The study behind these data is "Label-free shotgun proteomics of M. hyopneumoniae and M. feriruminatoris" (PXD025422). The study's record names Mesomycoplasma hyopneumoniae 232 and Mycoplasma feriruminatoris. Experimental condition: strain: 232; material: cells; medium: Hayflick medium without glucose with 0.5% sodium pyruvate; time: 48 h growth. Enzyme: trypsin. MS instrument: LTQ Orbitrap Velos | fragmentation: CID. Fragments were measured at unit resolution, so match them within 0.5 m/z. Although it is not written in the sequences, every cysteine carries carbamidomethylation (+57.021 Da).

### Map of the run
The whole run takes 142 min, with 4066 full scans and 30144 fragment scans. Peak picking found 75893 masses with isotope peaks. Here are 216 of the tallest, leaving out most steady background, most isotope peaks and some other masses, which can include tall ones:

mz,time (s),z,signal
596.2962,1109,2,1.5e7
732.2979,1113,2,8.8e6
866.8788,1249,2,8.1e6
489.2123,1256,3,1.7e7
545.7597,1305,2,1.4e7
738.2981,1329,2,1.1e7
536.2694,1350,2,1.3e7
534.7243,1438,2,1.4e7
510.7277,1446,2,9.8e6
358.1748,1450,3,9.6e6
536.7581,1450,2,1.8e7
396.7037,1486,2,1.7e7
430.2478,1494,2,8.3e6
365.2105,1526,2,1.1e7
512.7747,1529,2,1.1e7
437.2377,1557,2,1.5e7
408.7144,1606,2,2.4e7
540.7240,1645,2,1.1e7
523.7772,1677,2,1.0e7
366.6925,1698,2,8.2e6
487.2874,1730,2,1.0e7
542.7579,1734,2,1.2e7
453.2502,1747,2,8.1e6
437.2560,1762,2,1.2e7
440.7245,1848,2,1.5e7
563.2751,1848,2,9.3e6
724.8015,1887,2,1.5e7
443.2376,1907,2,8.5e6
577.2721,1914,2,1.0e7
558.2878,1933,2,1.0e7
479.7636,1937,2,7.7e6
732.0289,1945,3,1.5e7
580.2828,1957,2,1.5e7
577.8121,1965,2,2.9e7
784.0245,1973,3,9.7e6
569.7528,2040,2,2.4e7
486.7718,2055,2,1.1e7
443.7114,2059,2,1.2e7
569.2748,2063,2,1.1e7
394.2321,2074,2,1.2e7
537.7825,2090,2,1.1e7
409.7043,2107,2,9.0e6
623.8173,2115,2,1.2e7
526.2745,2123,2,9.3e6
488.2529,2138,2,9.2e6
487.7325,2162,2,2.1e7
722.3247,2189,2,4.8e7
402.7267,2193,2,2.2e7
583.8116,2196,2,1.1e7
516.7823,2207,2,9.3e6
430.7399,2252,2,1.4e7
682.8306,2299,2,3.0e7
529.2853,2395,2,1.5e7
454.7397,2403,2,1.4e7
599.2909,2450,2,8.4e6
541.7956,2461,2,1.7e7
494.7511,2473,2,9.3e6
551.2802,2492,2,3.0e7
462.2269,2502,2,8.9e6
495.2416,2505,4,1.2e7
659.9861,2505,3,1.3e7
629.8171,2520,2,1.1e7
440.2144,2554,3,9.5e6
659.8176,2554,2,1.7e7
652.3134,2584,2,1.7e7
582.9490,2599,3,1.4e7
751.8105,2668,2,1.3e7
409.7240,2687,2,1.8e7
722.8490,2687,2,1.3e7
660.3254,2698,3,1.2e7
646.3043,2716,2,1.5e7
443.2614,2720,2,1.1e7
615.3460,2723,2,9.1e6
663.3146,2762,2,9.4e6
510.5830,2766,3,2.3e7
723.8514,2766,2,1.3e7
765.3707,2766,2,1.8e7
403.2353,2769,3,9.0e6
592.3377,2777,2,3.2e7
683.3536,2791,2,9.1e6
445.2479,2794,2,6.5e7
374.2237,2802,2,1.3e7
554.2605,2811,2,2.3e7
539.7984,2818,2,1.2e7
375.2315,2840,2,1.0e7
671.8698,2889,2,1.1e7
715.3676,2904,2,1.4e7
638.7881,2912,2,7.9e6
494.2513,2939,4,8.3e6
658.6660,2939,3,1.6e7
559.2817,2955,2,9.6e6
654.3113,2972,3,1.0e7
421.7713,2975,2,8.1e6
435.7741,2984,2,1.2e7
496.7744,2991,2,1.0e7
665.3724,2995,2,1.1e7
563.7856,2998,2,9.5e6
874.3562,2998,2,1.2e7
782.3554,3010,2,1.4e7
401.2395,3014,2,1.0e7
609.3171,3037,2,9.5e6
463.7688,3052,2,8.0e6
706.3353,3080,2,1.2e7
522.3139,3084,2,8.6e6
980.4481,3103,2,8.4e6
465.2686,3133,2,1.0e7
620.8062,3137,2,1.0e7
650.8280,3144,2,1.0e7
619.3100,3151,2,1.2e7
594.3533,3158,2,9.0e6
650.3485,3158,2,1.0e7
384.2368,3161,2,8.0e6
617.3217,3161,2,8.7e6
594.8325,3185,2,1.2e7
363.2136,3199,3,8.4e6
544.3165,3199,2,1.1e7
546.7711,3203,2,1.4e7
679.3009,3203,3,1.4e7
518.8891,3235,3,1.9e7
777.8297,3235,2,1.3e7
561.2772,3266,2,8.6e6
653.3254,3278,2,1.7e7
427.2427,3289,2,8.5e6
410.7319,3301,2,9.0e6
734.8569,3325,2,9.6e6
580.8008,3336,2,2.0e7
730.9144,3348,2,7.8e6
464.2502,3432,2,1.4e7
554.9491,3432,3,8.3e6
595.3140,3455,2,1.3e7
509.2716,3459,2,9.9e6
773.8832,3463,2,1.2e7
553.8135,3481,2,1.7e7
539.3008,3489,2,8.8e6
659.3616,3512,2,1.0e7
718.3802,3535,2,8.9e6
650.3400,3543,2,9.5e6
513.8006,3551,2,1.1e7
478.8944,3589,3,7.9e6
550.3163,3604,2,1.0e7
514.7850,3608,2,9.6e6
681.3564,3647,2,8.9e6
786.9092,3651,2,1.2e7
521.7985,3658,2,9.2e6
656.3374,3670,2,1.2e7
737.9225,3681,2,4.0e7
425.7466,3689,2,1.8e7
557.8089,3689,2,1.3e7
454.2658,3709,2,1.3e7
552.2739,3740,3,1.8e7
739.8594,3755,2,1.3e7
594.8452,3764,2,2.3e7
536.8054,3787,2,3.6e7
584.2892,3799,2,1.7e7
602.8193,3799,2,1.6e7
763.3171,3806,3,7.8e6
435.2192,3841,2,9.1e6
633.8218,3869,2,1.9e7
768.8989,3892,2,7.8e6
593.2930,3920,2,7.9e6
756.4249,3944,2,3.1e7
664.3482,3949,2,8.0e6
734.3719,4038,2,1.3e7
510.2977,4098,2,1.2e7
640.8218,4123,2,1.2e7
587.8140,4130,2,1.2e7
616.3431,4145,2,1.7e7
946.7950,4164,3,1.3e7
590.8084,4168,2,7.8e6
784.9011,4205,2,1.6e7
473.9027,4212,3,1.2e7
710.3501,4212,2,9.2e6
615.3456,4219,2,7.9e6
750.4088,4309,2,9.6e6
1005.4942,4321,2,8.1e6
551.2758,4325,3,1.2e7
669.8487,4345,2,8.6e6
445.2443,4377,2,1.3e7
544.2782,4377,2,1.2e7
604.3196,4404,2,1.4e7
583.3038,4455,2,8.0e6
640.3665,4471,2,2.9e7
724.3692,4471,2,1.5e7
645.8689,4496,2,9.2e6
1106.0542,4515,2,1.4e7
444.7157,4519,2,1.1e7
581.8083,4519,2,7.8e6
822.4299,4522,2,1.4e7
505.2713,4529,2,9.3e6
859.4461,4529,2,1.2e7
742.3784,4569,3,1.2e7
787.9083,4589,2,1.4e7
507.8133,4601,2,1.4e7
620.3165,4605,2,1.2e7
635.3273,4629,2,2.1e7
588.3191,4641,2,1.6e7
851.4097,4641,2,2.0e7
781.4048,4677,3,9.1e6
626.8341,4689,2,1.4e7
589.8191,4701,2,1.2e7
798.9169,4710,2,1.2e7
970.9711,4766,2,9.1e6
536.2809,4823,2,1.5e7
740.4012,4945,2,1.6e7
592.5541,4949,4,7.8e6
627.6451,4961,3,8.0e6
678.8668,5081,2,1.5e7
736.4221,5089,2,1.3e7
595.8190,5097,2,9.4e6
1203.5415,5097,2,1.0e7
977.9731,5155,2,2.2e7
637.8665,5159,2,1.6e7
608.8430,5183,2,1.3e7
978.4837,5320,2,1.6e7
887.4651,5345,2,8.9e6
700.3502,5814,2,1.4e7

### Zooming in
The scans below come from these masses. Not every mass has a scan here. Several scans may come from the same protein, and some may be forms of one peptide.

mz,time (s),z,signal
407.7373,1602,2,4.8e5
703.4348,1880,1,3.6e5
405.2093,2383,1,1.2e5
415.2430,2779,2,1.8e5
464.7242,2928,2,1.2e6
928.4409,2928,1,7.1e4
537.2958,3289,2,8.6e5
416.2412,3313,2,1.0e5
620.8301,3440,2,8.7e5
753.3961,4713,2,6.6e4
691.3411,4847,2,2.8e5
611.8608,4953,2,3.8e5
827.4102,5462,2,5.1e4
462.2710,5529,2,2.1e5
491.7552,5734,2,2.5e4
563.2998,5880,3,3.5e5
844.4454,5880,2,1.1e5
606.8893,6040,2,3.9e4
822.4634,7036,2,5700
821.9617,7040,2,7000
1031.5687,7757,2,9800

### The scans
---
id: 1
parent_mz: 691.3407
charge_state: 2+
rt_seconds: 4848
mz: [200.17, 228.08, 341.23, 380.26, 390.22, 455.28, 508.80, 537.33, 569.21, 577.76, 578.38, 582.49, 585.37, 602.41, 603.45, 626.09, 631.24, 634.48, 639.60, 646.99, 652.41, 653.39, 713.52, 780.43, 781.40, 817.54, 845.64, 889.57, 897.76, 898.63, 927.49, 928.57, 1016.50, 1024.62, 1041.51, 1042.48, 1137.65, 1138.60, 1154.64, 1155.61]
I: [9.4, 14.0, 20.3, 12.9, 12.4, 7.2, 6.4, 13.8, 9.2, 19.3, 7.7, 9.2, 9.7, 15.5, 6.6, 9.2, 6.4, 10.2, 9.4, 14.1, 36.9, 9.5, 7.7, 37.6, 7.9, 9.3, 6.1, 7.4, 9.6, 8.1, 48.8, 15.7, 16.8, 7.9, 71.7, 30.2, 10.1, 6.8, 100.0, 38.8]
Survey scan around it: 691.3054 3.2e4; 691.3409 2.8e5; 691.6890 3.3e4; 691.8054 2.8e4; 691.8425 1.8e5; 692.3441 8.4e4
Top hit: NILNFQDFNEK
How sure: very strong, 99%
Assigned peaks: {"y9": 1154.64, "y8": 1041.51, "y7": 927.49, "y9+i": 1155.61, "y6": 780.43, "y5": 652.41, "y8+i": 1042.48, "b3": 341.23, "y9^2": 577.76, "y7+i": 928.57, "b5": 602.41, "b2": 228.08, "y4": 537.33, "y3": 390.22, "y10^2": 634.48, "y9-NH3": 1137.65, "b5-NH3": 585.37, "y5+i": 653.39, "a2": 200.17, "y6+i": 781.40, "y8-NH3": 1024.62, "b6-NH3": 713.52, "b4": 455.28, "y9-NH3+i": 1138.60, "b5+i": 603.45, "b7": 845.64}

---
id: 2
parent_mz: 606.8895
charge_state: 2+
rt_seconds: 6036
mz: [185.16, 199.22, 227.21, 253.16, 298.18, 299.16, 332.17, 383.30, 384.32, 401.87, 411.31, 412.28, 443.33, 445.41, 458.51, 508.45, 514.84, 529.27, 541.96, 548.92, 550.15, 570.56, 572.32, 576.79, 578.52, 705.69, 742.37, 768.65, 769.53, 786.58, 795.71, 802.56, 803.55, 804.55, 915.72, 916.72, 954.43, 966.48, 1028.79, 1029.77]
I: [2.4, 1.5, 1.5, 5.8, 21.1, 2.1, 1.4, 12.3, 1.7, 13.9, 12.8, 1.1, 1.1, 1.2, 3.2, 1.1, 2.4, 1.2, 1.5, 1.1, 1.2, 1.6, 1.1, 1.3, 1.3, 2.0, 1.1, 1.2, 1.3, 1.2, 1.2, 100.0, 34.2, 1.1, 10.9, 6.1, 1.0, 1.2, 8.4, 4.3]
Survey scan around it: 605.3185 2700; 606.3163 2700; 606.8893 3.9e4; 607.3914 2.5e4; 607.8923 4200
Top hit: LAIIPLFIGQK
How sure: very strong, 99%
Assigned peaks: {"y7": 802.56, "y7+i": 803.55, "b3": 298.18, "y7^2": 401.87, "b4": 411.31, "a4": 383.30, "y8": 915.72, "y9": 1028.79, "y8+i": 916.72, "y9+i": 1029.77, "y8^2": 458.51, "b2": 185.16, "y9^2": 514.84, "y6": 705.69, "b4+i": 412.28}

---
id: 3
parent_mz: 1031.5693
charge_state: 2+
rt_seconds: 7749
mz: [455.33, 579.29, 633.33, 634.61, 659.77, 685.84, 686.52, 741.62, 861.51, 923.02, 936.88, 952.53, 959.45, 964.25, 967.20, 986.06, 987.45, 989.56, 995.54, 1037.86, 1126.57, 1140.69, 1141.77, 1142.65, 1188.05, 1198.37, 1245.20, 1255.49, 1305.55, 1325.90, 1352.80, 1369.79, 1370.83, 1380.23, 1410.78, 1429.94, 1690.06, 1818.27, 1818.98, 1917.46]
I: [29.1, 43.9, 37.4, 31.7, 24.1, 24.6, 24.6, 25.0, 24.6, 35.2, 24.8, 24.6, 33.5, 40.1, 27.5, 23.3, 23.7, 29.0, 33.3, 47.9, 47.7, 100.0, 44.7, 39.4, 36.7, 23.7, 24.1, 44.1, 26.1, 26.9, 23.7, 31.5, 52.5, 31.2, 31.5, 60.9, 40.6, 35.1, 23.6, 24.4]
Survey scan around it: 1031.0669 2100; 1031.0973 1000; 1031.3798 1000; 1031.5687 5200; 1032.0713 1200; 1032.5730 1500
Top hit: unassigned

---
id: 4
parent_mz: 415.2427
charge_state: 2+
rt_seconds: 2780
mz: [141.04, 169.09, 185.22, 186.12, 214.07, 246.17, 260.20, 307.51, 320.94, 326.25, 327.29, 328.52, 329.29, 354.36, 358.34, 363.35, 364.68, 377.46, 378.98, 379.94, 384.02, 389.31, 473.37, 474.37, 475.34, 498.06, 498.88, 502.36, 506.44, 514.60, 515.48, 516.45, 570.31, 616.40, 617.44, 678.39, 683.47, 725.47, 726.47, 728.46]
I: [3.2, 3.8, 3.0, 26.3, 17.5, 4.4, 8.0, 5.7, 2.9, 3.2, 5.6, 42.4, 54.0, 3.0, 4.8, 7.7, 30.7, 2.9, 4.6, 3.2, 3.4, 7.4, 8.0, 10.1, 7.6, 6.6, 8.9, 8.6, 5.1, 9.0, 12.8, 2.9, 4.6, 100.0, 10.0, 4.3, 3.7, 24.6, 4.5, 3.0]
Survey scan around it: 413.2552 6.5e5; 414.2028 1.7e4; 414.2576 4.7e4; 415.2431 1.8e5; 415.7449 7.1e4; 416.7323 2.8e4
Top hit: NVNLEIK
How sure: strong, 85%
Also possible: NVNEIIK (very weak, 10%)
Assigned peaks for the leading candidate: {"y5": 616.40, "a2": 186.12, "b2": 214.07, "y5+i": 617.44, "y4": 502.36, "y2": 260.20, "y3": 389.31, "y6^2": 358.34, "b5": 570.31, "b6": 683.47}

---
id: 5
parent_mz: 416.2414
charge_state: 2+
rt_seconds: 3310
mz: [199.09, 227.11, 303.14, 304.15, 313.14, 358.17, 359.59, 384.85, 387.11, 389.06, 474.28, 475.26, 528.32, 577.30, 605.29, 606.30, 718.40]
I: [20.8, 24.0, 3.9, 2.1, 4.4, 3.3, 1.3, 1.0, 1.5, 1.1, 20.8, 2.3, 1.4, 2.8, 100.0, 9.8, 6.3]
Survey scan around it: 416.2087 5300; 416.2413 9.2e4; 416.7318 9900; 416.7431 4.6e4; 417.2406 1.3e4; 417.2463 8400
Top hit: ILMGIER
How sure: very strong, 98%
Assigned peaks: {"y5": 605.29, "b2": 227.11, "a2": 199.09, "y4": 474.28, "y5+i": 606.30, "y6": 718.40, "y5^2": 303.14, "b3": 358.17, "y4+i": 475.26, "y2": 304.15, "b5": 528.32}

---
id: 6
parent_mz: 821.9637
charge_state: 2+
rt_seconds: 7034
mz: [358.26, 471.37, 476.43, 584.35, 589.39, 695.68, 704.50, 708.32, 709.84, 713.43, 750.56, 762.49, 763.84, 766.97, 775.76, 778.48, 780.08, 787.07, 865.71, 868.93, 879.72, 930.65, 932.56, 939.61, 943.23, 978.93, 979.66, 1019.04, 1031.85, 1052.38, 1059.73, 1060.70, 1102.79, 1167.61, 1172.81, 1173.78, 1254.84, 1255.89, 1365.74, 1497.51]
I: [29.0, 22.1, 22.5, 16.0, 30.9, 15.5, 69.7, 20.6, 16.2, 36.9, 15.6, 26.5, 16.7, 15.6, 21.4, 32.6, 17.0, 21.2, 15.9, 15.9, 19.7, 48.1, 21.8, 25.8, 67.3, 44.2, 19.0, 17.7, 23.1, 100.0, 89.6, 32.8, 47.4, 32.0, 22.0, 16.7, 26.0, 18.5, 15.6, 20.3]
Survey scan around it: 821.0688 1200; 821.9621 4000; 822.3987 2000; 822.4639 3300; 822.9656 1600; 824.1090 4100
Top hit: IDELIELIDLSELK
How sure: very strong, 99%
Assigned peaks: {"y9": 1059.73, "y6": 704.50, "y8": 930.65, "b6": 713.43, "y9+i": 1060.70, "b10": 1167.61, "y5": 589.39, "b3": 358.26, "b11": 1254.84, "b8": 939.61, "y4": 476.43, "b4": 471.37, "y10": 1172.81, "y12^2": 708.32, "b11+i": 1255.89, "y10+i": 1173.78, "b5": 584.35, "b12-H2O": 1365.74}

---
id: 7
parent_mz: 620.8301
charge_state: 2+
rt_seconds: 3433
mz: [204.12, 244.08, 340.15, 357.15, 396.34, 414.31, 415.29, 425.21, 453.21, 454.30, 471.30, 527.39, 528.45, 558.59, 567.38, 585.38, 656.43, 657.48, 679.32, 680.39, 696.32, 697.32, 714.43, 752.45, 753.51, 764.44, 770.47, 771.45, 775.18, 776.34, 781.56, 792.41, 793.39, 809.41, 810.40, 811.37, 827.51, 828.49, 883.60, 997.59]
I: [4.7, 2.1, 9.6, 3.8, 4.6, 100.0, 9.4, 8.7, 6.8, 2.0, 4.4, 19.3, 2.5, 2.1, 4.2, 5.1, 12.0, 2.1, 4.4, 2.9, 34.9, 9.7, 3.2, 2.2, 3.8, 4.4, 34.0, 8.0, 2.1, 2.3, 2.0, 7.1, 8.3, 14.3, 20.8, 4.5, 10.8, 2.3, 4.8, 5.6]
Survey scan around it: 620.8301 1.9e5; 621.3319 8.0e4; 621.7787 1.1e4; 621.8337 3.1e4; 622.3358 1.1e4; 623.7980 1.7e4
Top hit: ENNLNEIPLGK
How sure: very strong, 99%
Assigned peaks: {"y4": 414.31, "b6-H2O": 696.32, "y7": 770.47, "b7-NH3": 810.40, "y5": 527.39, "b7-H2O": 809.41, "y6": 656.43, "b7": 827.51, "b3-H2O": 340.15, "y4+i": 415.29, "y7+i": 771.45, "b4-H2O": 453.21, "y9": 997.59, "b5": 585.38, "y8": 883.60, "y2": 204.12, "y4-H2O": 396.34, "b7-NH3+i": 811.37, "b4": 471.30, "b5-H2O": 567.38, "y7-NH3": 753.51, "b6": 714.43, "y5+i": 528.45, "b7+i": 828.49, "y7-H2O": 752.45, "y6+i": 657.48, "b2": 244.08}

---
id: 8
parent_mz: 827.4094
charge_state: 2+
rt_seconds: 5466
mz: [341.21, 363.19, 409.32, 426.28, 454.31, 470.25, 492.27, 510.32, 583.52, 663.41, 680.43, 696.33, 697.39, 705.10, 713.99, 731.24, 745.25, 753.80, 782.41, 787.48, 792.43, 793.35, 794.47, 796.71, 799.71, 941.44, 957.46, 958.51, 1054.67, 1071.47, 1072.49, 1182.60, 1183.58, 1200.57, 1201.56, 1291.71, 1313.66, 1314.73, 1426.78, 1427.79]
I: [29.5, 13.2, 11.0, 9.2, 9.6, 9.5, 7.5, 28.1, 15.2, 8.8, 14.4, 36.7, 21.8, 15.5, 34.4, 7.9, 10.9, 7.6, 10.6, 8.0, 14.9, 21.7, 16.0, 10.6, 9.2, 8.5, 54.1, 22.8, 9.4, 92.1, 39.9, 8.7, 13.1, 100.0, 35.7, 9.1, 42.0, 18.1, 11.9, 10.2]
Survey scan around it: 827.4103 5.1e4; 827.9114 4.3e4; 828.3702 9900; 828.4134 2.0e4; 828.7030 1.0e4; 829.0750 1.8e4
Top hit: LNLLENFNGEFSEK
How sure: very strong, 99%
Assigned peaks: {"y10": 1200.57, "y9": 1071.47, "y8": 957.46, "y11": 1313.66, "y9+i": 1072.49, "y6": 696.33, "y10+i": 1201.56, "y12^2": 713.99, "b3": 341.21, "y4": 510.32, "b6": 697.39, "y7-NH3": 793.35, "y11+i": 1314.73, "y12-H2O^2": 705.10, "b5": 583.52, "y7-H2O": 792.43, "b6-NH3": 680.43, "y3": 363.19, "y10-NH3": 1183.58, "y12": 1426.78, "y12+i": 1427.79, "b4": 454.31, "y8-H2O^2": 470.25, "a4": 426.28, "b11": 1291.71, "y10-H2O": 1182.60, "b8-NH3": 941.44, "y4-H2O": 492.27}

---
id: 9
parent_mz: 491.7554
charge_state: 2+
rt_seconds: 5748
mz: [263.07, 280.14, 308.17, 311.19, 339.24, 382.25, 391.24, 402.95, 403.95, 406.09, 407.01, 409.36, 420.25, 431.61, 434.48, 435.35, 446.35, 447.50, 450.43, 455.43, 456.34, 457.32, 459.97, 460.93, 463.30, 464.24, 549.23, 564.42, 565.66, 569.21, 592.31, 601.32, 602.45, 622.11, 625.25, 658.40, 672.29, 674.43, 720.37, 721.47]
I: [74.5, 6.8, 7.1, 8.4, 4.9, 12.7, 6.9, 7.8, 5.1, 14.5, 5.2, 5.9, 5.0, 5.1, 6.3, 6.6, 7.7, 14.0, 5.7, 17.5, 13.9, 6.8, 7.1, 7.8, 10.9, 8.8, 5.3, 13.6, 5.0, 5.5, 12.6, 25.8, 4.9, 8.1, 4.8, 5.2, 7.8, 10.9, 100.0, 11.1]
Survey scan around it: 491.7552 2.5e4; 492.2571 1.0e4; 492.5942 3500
Top hit: YFAPIQPF
How sure: strong, 95%
Assigned peaks: {"b6": 720.37, "y2": 263.07, "y5": 601.32, "b3": 382.25, "b5": 592.31, "b6+i": 721.47, "b2": 311.19, "y6": 672.29, "y3": 391.24, "y5+i": 602.45}

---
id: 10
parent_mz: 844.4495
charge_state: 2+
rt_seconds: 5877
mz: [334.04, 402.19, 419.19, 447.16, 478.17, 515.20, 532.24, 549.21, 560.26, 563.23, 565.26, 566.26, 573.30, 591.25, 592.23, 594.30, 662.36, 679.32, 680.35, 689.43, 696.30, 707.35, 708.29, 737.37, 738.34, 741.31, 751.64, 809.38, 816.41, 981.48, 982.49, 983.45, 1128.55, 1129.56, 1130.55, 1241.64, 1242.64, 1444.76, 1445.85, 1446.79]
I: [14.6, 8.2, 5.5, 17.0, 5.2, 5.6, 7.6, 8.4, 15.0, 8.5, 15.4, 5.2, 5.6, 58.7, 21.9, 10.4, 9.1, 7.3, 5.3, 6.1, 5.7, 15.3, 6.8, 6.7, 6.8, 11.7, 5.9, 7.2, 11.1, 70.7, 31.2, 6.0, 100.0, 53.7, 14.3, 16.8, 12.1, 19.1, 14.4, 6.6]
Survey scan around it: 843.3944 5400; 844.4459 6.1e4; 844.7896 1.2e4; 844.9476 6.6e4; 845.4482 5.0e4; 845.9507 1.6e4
Top hit: GEFLIFFPGDAHLPK
How sure: very strong, 98%
Assigned peaks: {"y10": 1128.55, "y9": 981.48, "y10+i": 1129.56, "y9+i": 982.49, "b13": 1444.76, "b4": 447.16, "y11": 1241.64, "y5": 565.26, "b6": 707.35, "b5": 560.26, "b3": 334.04, "b13+i": 1445.85, "y11+i": 1242.64, "y8-H2O or y14^2": 816.41, "y6-H2O": 662.36, "a5": 532.24, "a6": 679.32, "b6+i": 708.29, "y7": 737.37, "b6-H2O": 689.43, "y13^2": 751.64, "a4": 419.19, "y6": 680.35, "y5+i": 566.26}

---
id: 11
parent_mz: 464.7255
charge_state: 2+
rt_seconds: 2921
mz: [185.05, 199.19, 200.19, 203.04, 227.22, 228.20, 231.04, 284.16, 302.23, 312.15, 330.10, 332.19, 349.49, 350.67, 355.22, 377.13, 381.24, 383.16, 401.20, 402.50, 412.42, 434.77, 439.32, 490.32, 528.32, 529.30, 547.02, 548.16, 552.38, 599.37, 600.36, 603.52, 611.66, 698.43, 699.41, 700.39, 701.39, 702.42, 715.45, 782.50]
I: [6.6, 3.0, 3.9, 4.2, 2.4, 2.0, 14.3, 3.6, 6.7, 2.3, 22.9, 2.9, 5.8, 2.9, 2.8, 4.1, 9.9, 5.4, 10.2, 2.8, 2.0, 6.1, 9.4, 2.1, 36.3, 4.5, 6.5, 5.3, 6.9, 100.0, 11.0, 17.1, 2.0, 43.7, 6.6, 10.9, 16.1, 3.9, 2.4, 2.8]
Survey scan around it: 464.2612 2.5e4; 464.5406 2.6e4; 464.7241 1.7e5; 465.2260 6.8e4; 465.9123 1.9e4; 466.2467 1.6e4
Top hit: DDVAFYAK
How sure: very strong, 99%
Assigned peaks: {"y5": 599.37, "y6": 698.43, "y4": 528.32, "b3": 330.10, "b2": 231.04, "y5+i": 600.36, "b4": 401.20, "y3": 381.24, "a3": 302.23, "y6+i": 699.41, "b4-H2O": 383.16, "y4+i": 529.30, "a2": 203.04, "y2-H2O": 200.19, "b7": 782.50, "b3-H2O": 312.15}

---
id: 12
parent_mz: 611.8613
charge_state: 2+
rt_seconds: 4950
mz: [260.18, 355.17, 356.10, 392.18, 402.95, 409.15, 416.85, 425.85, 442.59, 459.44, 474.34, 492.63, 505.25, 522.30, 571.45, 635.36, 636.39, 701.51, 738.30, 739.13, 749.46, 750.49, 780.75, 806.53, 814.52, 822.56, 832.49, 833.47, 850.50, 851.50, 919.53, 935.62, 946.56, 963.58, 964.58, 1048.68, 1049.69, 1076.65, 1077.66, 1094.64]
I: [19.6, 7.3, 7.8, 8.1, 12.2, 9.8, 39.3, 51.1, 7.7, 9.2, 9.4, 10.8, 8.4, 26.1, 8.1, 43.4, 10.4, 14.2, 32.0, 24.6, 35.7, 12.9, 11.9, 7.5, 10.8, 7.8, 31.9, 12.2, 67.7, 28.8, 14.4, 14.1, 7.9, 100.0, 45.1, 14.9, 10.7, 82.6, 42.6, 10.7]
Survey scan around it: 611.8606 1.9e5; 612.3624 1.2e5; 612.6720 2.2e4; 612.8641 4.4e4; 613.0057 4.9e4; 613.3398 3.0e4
Top hit: no reliable match

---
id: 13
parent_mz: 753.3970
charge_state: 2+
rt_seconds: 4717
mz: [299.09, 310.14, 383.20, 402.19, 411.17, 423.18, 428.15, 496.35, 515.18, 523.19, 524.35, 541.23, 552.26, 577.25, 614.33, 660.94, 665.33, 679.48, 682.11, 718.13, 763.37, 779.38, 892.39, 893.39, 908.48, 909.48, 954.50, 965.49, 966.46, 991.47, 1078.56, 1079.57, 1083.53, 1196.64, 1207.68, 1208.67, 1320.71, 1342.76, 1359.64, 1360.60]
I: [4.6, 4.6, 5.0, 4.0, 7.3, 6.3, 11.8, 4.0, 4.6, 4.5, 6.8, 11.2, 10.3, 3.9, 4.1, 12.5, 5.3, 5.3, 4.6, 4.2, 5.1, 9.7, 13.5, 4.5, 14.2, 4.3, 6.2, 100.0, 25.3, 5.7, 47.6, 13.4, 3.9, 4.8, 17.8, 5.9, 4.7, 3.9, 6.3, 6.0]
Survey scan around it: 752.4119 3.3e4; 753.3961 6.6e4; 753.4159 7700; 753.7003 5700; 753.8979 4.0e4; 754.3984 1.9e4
Top hit: ANLEIGENLELYK
How sure: very strong, 99%
Assigned peaks: {"y8": 965.49, "y9": 1078.56, "y8+i": 966.46, "y10": 1207.68, "y7": 908.48, "y9+i": 1079.57, "y11^2": 660.94, "b4": 428.15, "b5": 541.23, "y4": 552.26, "y6": 779.38, "b4-NH3": 411.17, "b5-NH3": 524.35, "y3": 423.18, "b12": 1359.64, "b9": 954.50, "b12+i": 1360.60, "y10+i": 1208.67, "y5": 665.33, "b11": 1196.64, "y11": 1320.71, "y2": 310.14, "b3": 299.09, "b5-H2O": 523.19, "y7+i": 909.48, "b10": 1083.53, "b12-NH3": 1342.76}

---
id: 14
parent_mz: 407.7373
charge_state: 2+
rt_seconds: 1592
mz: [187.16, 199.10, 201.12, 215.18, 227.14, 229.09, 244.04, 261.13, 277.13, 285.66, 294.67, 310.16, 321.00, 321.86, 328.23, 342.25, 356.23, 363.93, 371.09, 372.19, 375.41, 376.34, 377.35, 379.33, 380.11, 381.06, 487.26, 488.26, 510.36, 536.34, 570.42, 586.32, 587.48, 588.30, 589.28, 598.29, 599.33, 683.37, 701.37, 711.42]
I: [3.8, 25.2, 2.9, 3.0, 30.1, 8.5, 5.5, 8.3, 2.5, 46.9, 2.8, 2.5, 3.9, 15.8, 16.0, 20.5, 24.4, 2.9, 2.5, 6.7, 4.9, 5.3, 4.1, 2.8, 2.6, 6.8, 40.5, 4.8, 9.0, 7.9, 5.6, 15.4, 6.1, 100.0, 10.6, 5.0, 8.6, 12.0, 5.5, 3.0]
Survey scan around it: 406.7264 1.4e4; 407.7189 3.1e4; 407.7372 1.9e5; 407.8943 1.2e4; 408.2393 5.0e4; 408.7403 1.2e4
Top hit: ILTPENK
How sure: moderate, 75%
Assigned peaks: {"y5": 588.30, "y5-H2O^2": 285.66, "y4": 487.26, "b2": 227.14, "a2": 199.10, "y6-H2O^2": 342.25, "b3": 328.23, "y6-H2O": 683.37, "y5+i": 589.28, "y2": 261.13, "b5-H2O": 536.34, "y3-H2O": 372.19, "y6": 701.37, "y4+i": 488.26, "y5^2": 294.67, "b3-H2O": 310.16}

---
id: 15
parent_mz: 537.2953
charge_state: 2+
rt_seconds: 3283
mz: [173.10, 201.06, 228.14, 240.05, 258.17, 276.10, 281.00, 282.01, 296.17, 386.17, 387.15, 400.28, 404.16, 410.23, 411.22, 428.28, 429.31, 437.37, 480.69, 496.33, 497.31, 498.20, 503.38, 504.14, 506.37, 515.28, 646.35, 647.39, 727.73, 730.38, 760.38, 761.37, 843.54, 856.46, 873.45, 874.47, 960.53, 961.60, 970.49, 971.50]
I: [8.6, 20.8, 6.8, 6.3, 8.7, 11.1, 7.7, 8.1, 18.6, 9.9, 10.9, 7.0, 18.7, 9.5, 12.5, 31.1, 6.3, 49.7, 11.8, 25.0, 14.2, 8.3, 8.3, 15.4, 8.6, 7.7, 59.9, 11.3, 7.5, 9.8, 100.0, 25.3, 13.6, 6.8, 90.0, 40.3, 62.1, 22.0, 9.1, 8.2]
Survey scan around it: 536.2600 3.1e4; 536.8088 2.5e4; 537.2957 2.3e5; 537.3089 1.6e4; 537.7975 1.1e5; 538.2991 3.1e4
Top hit: ISLNIEQEK
How sure: very strong, 99%
Assigned peaks: {"y6": 760.38, "y7": 873.45, "y8": 960.53, "y5": 646.35, "y7^2": 437.37, "y7+i": 874.47, "b4": 428.28, "y6+i": 761.37, "y8+i": 961.60, "b2": 201.06, "y3": 404.16, "b3-H2O": 296.17, "b4-NH3": 411.22, "y8^2": 480.69, "y5+i": 647.39, "y2": 276.10, "y3-NH3": 387.15, "y3-H2O": 386.17, "b4-H2O": 410.23, "y2-H2O or y4-H2O^2": 258.17, "a2": 173.10, "y4-H2O": 515.28, "a4": 400.28, "y7-NH3": 856.46, "b4+i": 429.31}

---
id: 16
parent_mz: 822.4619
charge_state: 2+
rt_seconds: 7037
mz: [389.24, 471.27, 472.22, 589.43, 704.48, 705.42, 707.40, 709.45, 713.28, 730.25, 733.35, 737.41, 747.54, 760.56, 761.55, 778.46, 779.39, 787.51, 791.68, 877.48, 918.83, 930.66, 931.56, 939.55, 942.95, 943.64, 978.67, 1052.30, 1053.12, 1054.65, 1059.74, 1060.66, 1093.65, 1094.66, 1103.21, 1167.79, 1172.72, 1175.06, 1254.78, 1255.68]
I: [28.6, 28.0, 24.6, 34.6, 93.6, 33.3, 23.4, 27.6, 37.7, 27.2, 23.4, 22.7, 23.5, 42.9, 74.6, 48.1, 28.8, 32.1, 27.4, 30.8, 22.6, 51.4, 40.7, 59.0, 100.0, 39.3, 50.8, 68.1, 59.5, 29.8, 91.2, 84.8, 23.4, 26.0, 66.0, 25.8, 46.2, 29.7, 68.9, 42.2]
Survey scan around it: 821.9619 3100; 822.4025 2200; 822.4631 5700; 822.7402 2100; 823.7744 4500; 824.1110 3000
Top hit: IDELIELIDLSELK with an M+1 precursor
How sure: very strong, 99%
Assigned peaks: {"y6": 704.48, "y9": 1059.74, "b11": 1254.78, "b8": 939.55, "y8": 930.66, "y10": 1172.72, "b11+i": 1255.68, "y5": 589.43, "y6+i": 705.42, "b9": 1054.65, "y3": 389.24, "b4": 471.27, "b10": 1167.79}

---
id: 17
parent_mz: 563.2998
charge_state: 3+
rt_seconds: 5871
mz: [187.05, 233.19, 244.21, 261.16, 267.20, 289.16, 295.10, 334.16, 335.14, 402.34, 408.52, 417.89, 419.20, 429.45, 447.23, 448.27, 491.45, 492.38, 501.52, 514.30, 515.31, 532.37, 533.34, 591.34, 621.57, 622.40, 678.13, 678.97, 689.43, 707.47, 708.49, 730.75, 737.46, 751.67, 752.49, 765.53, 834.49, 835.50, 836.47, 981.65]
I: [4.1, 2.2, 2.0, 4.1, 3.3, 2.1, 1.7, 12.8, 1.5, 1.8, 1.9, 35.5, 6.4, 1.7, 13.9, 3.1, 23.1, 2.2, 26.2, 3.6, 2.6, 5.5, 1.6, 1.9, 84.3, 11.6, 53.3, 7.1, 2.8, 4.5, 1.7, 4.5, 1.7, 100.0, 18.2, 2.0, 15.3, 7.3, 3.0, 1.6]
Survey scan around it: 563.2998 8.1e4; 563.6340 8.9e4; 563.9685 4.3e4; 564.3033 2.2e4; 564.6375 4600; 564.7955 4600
The same neutral mass as scan 10, at another charge and at about the same time. The peaks in common include that scan's b3, b4, b6, y7 and y13^2.
Top hit: GEFLIFFPGDAHLPK
How sure: very strong, 99%
Assigned peaks: {"y13^2": 751.67, "y11^2": 621.57, "y12^2": 678.13, "y8^2": 417.89, "y13^3": 501.52, "y9^2": 491.45, "y8": 834.49, "b4": 447.23, "b3": 334.16, "y8+i": 835.50, "a5": 532.37, "b6": 707.47, "b2": 187.05, "b4+i": 448.27, "b6-H2O": 689.43, "y2": 244.21, "y7": 737.46, "b6+i": 708.49}

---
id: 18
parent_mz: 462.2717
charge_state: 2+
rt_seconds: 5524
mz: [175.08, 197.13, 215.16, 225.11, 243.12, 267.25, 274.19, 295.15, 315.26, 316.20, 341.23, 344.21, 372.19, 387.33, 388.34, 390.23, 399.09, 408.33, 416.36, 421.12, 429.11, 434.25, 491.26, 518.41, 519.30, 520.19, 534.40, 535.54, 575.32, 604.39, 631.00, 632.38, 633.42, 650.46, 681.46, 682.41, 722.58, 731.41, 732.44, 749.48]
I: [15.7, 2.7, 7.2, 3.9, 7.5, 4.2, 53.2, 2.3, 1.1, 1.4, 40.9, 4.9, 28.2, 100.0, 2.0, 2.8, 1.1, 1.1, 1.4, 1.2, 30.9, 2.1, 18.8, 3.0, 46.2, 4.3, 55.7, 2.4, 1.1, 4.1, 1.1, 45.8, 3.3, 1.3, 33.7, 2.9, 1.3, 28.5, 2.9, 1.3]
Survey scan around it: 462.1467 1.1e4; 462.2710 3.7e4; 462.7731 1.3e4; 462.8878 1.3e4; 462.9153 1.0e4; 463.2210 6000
Top hit: ELFFLVR
How sure: very strong, 99%
Assigned peaks: {"y3": 387.33, "y4": 534.40, "y2": 274.19, "b4-H2O": 519.30, "b5-H2O": 632.38, "y5^2": 341.23, "y5": 681.46, "b6-H2O": 731.41, "b3-H2O": 372.19, "y1": 175.08, "b2": 243.12, "a2": 215.16, "b4-H2O+i": 520.19, "b2-H2O": 225.11, "b5-H2O+i": 633.42, "y5+i": 682.41, "b3": 390.23, "y4+i": 535.54, "y3+i": 388.34, "b6": 749.48}

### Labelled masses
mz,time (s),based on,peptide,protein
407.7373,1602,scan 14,ILTPENK (uncertain),"mhp479, if the peptide is right"
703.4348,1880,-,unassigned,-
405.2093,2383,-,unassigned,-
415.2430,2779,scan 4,NVNLEIK,pr2
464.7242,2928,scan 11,DDVAFYAK,mhp136
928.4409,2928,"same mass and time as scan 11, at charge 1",DDVAFYAK,mhp136
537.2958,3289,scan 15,ISLNIEQEK,mhp479
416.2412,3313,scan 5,ILMGIER,pr2
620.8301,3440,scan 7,ENNLNEIPLGK,mhp136
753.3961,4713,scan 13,ANLEIGENLELYK,mhp479
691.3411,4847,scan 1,NILNFQDFNEK,pr2
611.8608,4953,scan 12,unassigned,-
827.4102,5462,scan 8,LNLLENFNGEFSEK,pr2
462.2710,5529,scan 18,ELFFLVR,mhp479
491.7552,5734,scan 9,YFAPIQPF,mhp479
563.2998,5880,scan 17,GEFLIFFPGDAHLPK,mhp136
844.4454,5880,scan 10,GEFLIFFPGDAHLPK,mhp136
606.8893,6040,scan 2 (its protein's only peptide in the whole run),LAIIPLFIGQK,smpB (rests on one peptide)
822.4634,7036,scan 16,IDELIELIDLSELK with an M+1 precursor,pr2
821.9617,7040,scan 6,IDELIELIDLSELK,pr2
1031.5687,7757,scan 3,unassigned,-

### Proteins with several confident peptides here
- Scans 1, 4, 5, 6, 8 and 16: 5 peptides of Multidrug resistance protein homolog (pr2, Q5ZZM1, Mesomycoplasma hyopneumoniae). These scans cover residues 178-191, 311-321, 342-348, 369-375 and 429-442 of its 537 residues.
- Scans 7, 10, 11 and 17: 3 peptides of YhcH/YjgK/YiaL family protein (mhp136, Q601R5, Mesomycoplasma hyopneumoniae). These scans cover residues 71-81, 144-151 and 163-177 of its 194 residues.
- Scans 9, 13, 15 and 18: 4 peptides of Uncharacterized protein (mhp479, Q600H6, Mesomycoplasma hyopneumoniae). These scans cover residues 25-41, 116-128 and 144-150 of its 156 residues. Scan 14 may belong here too.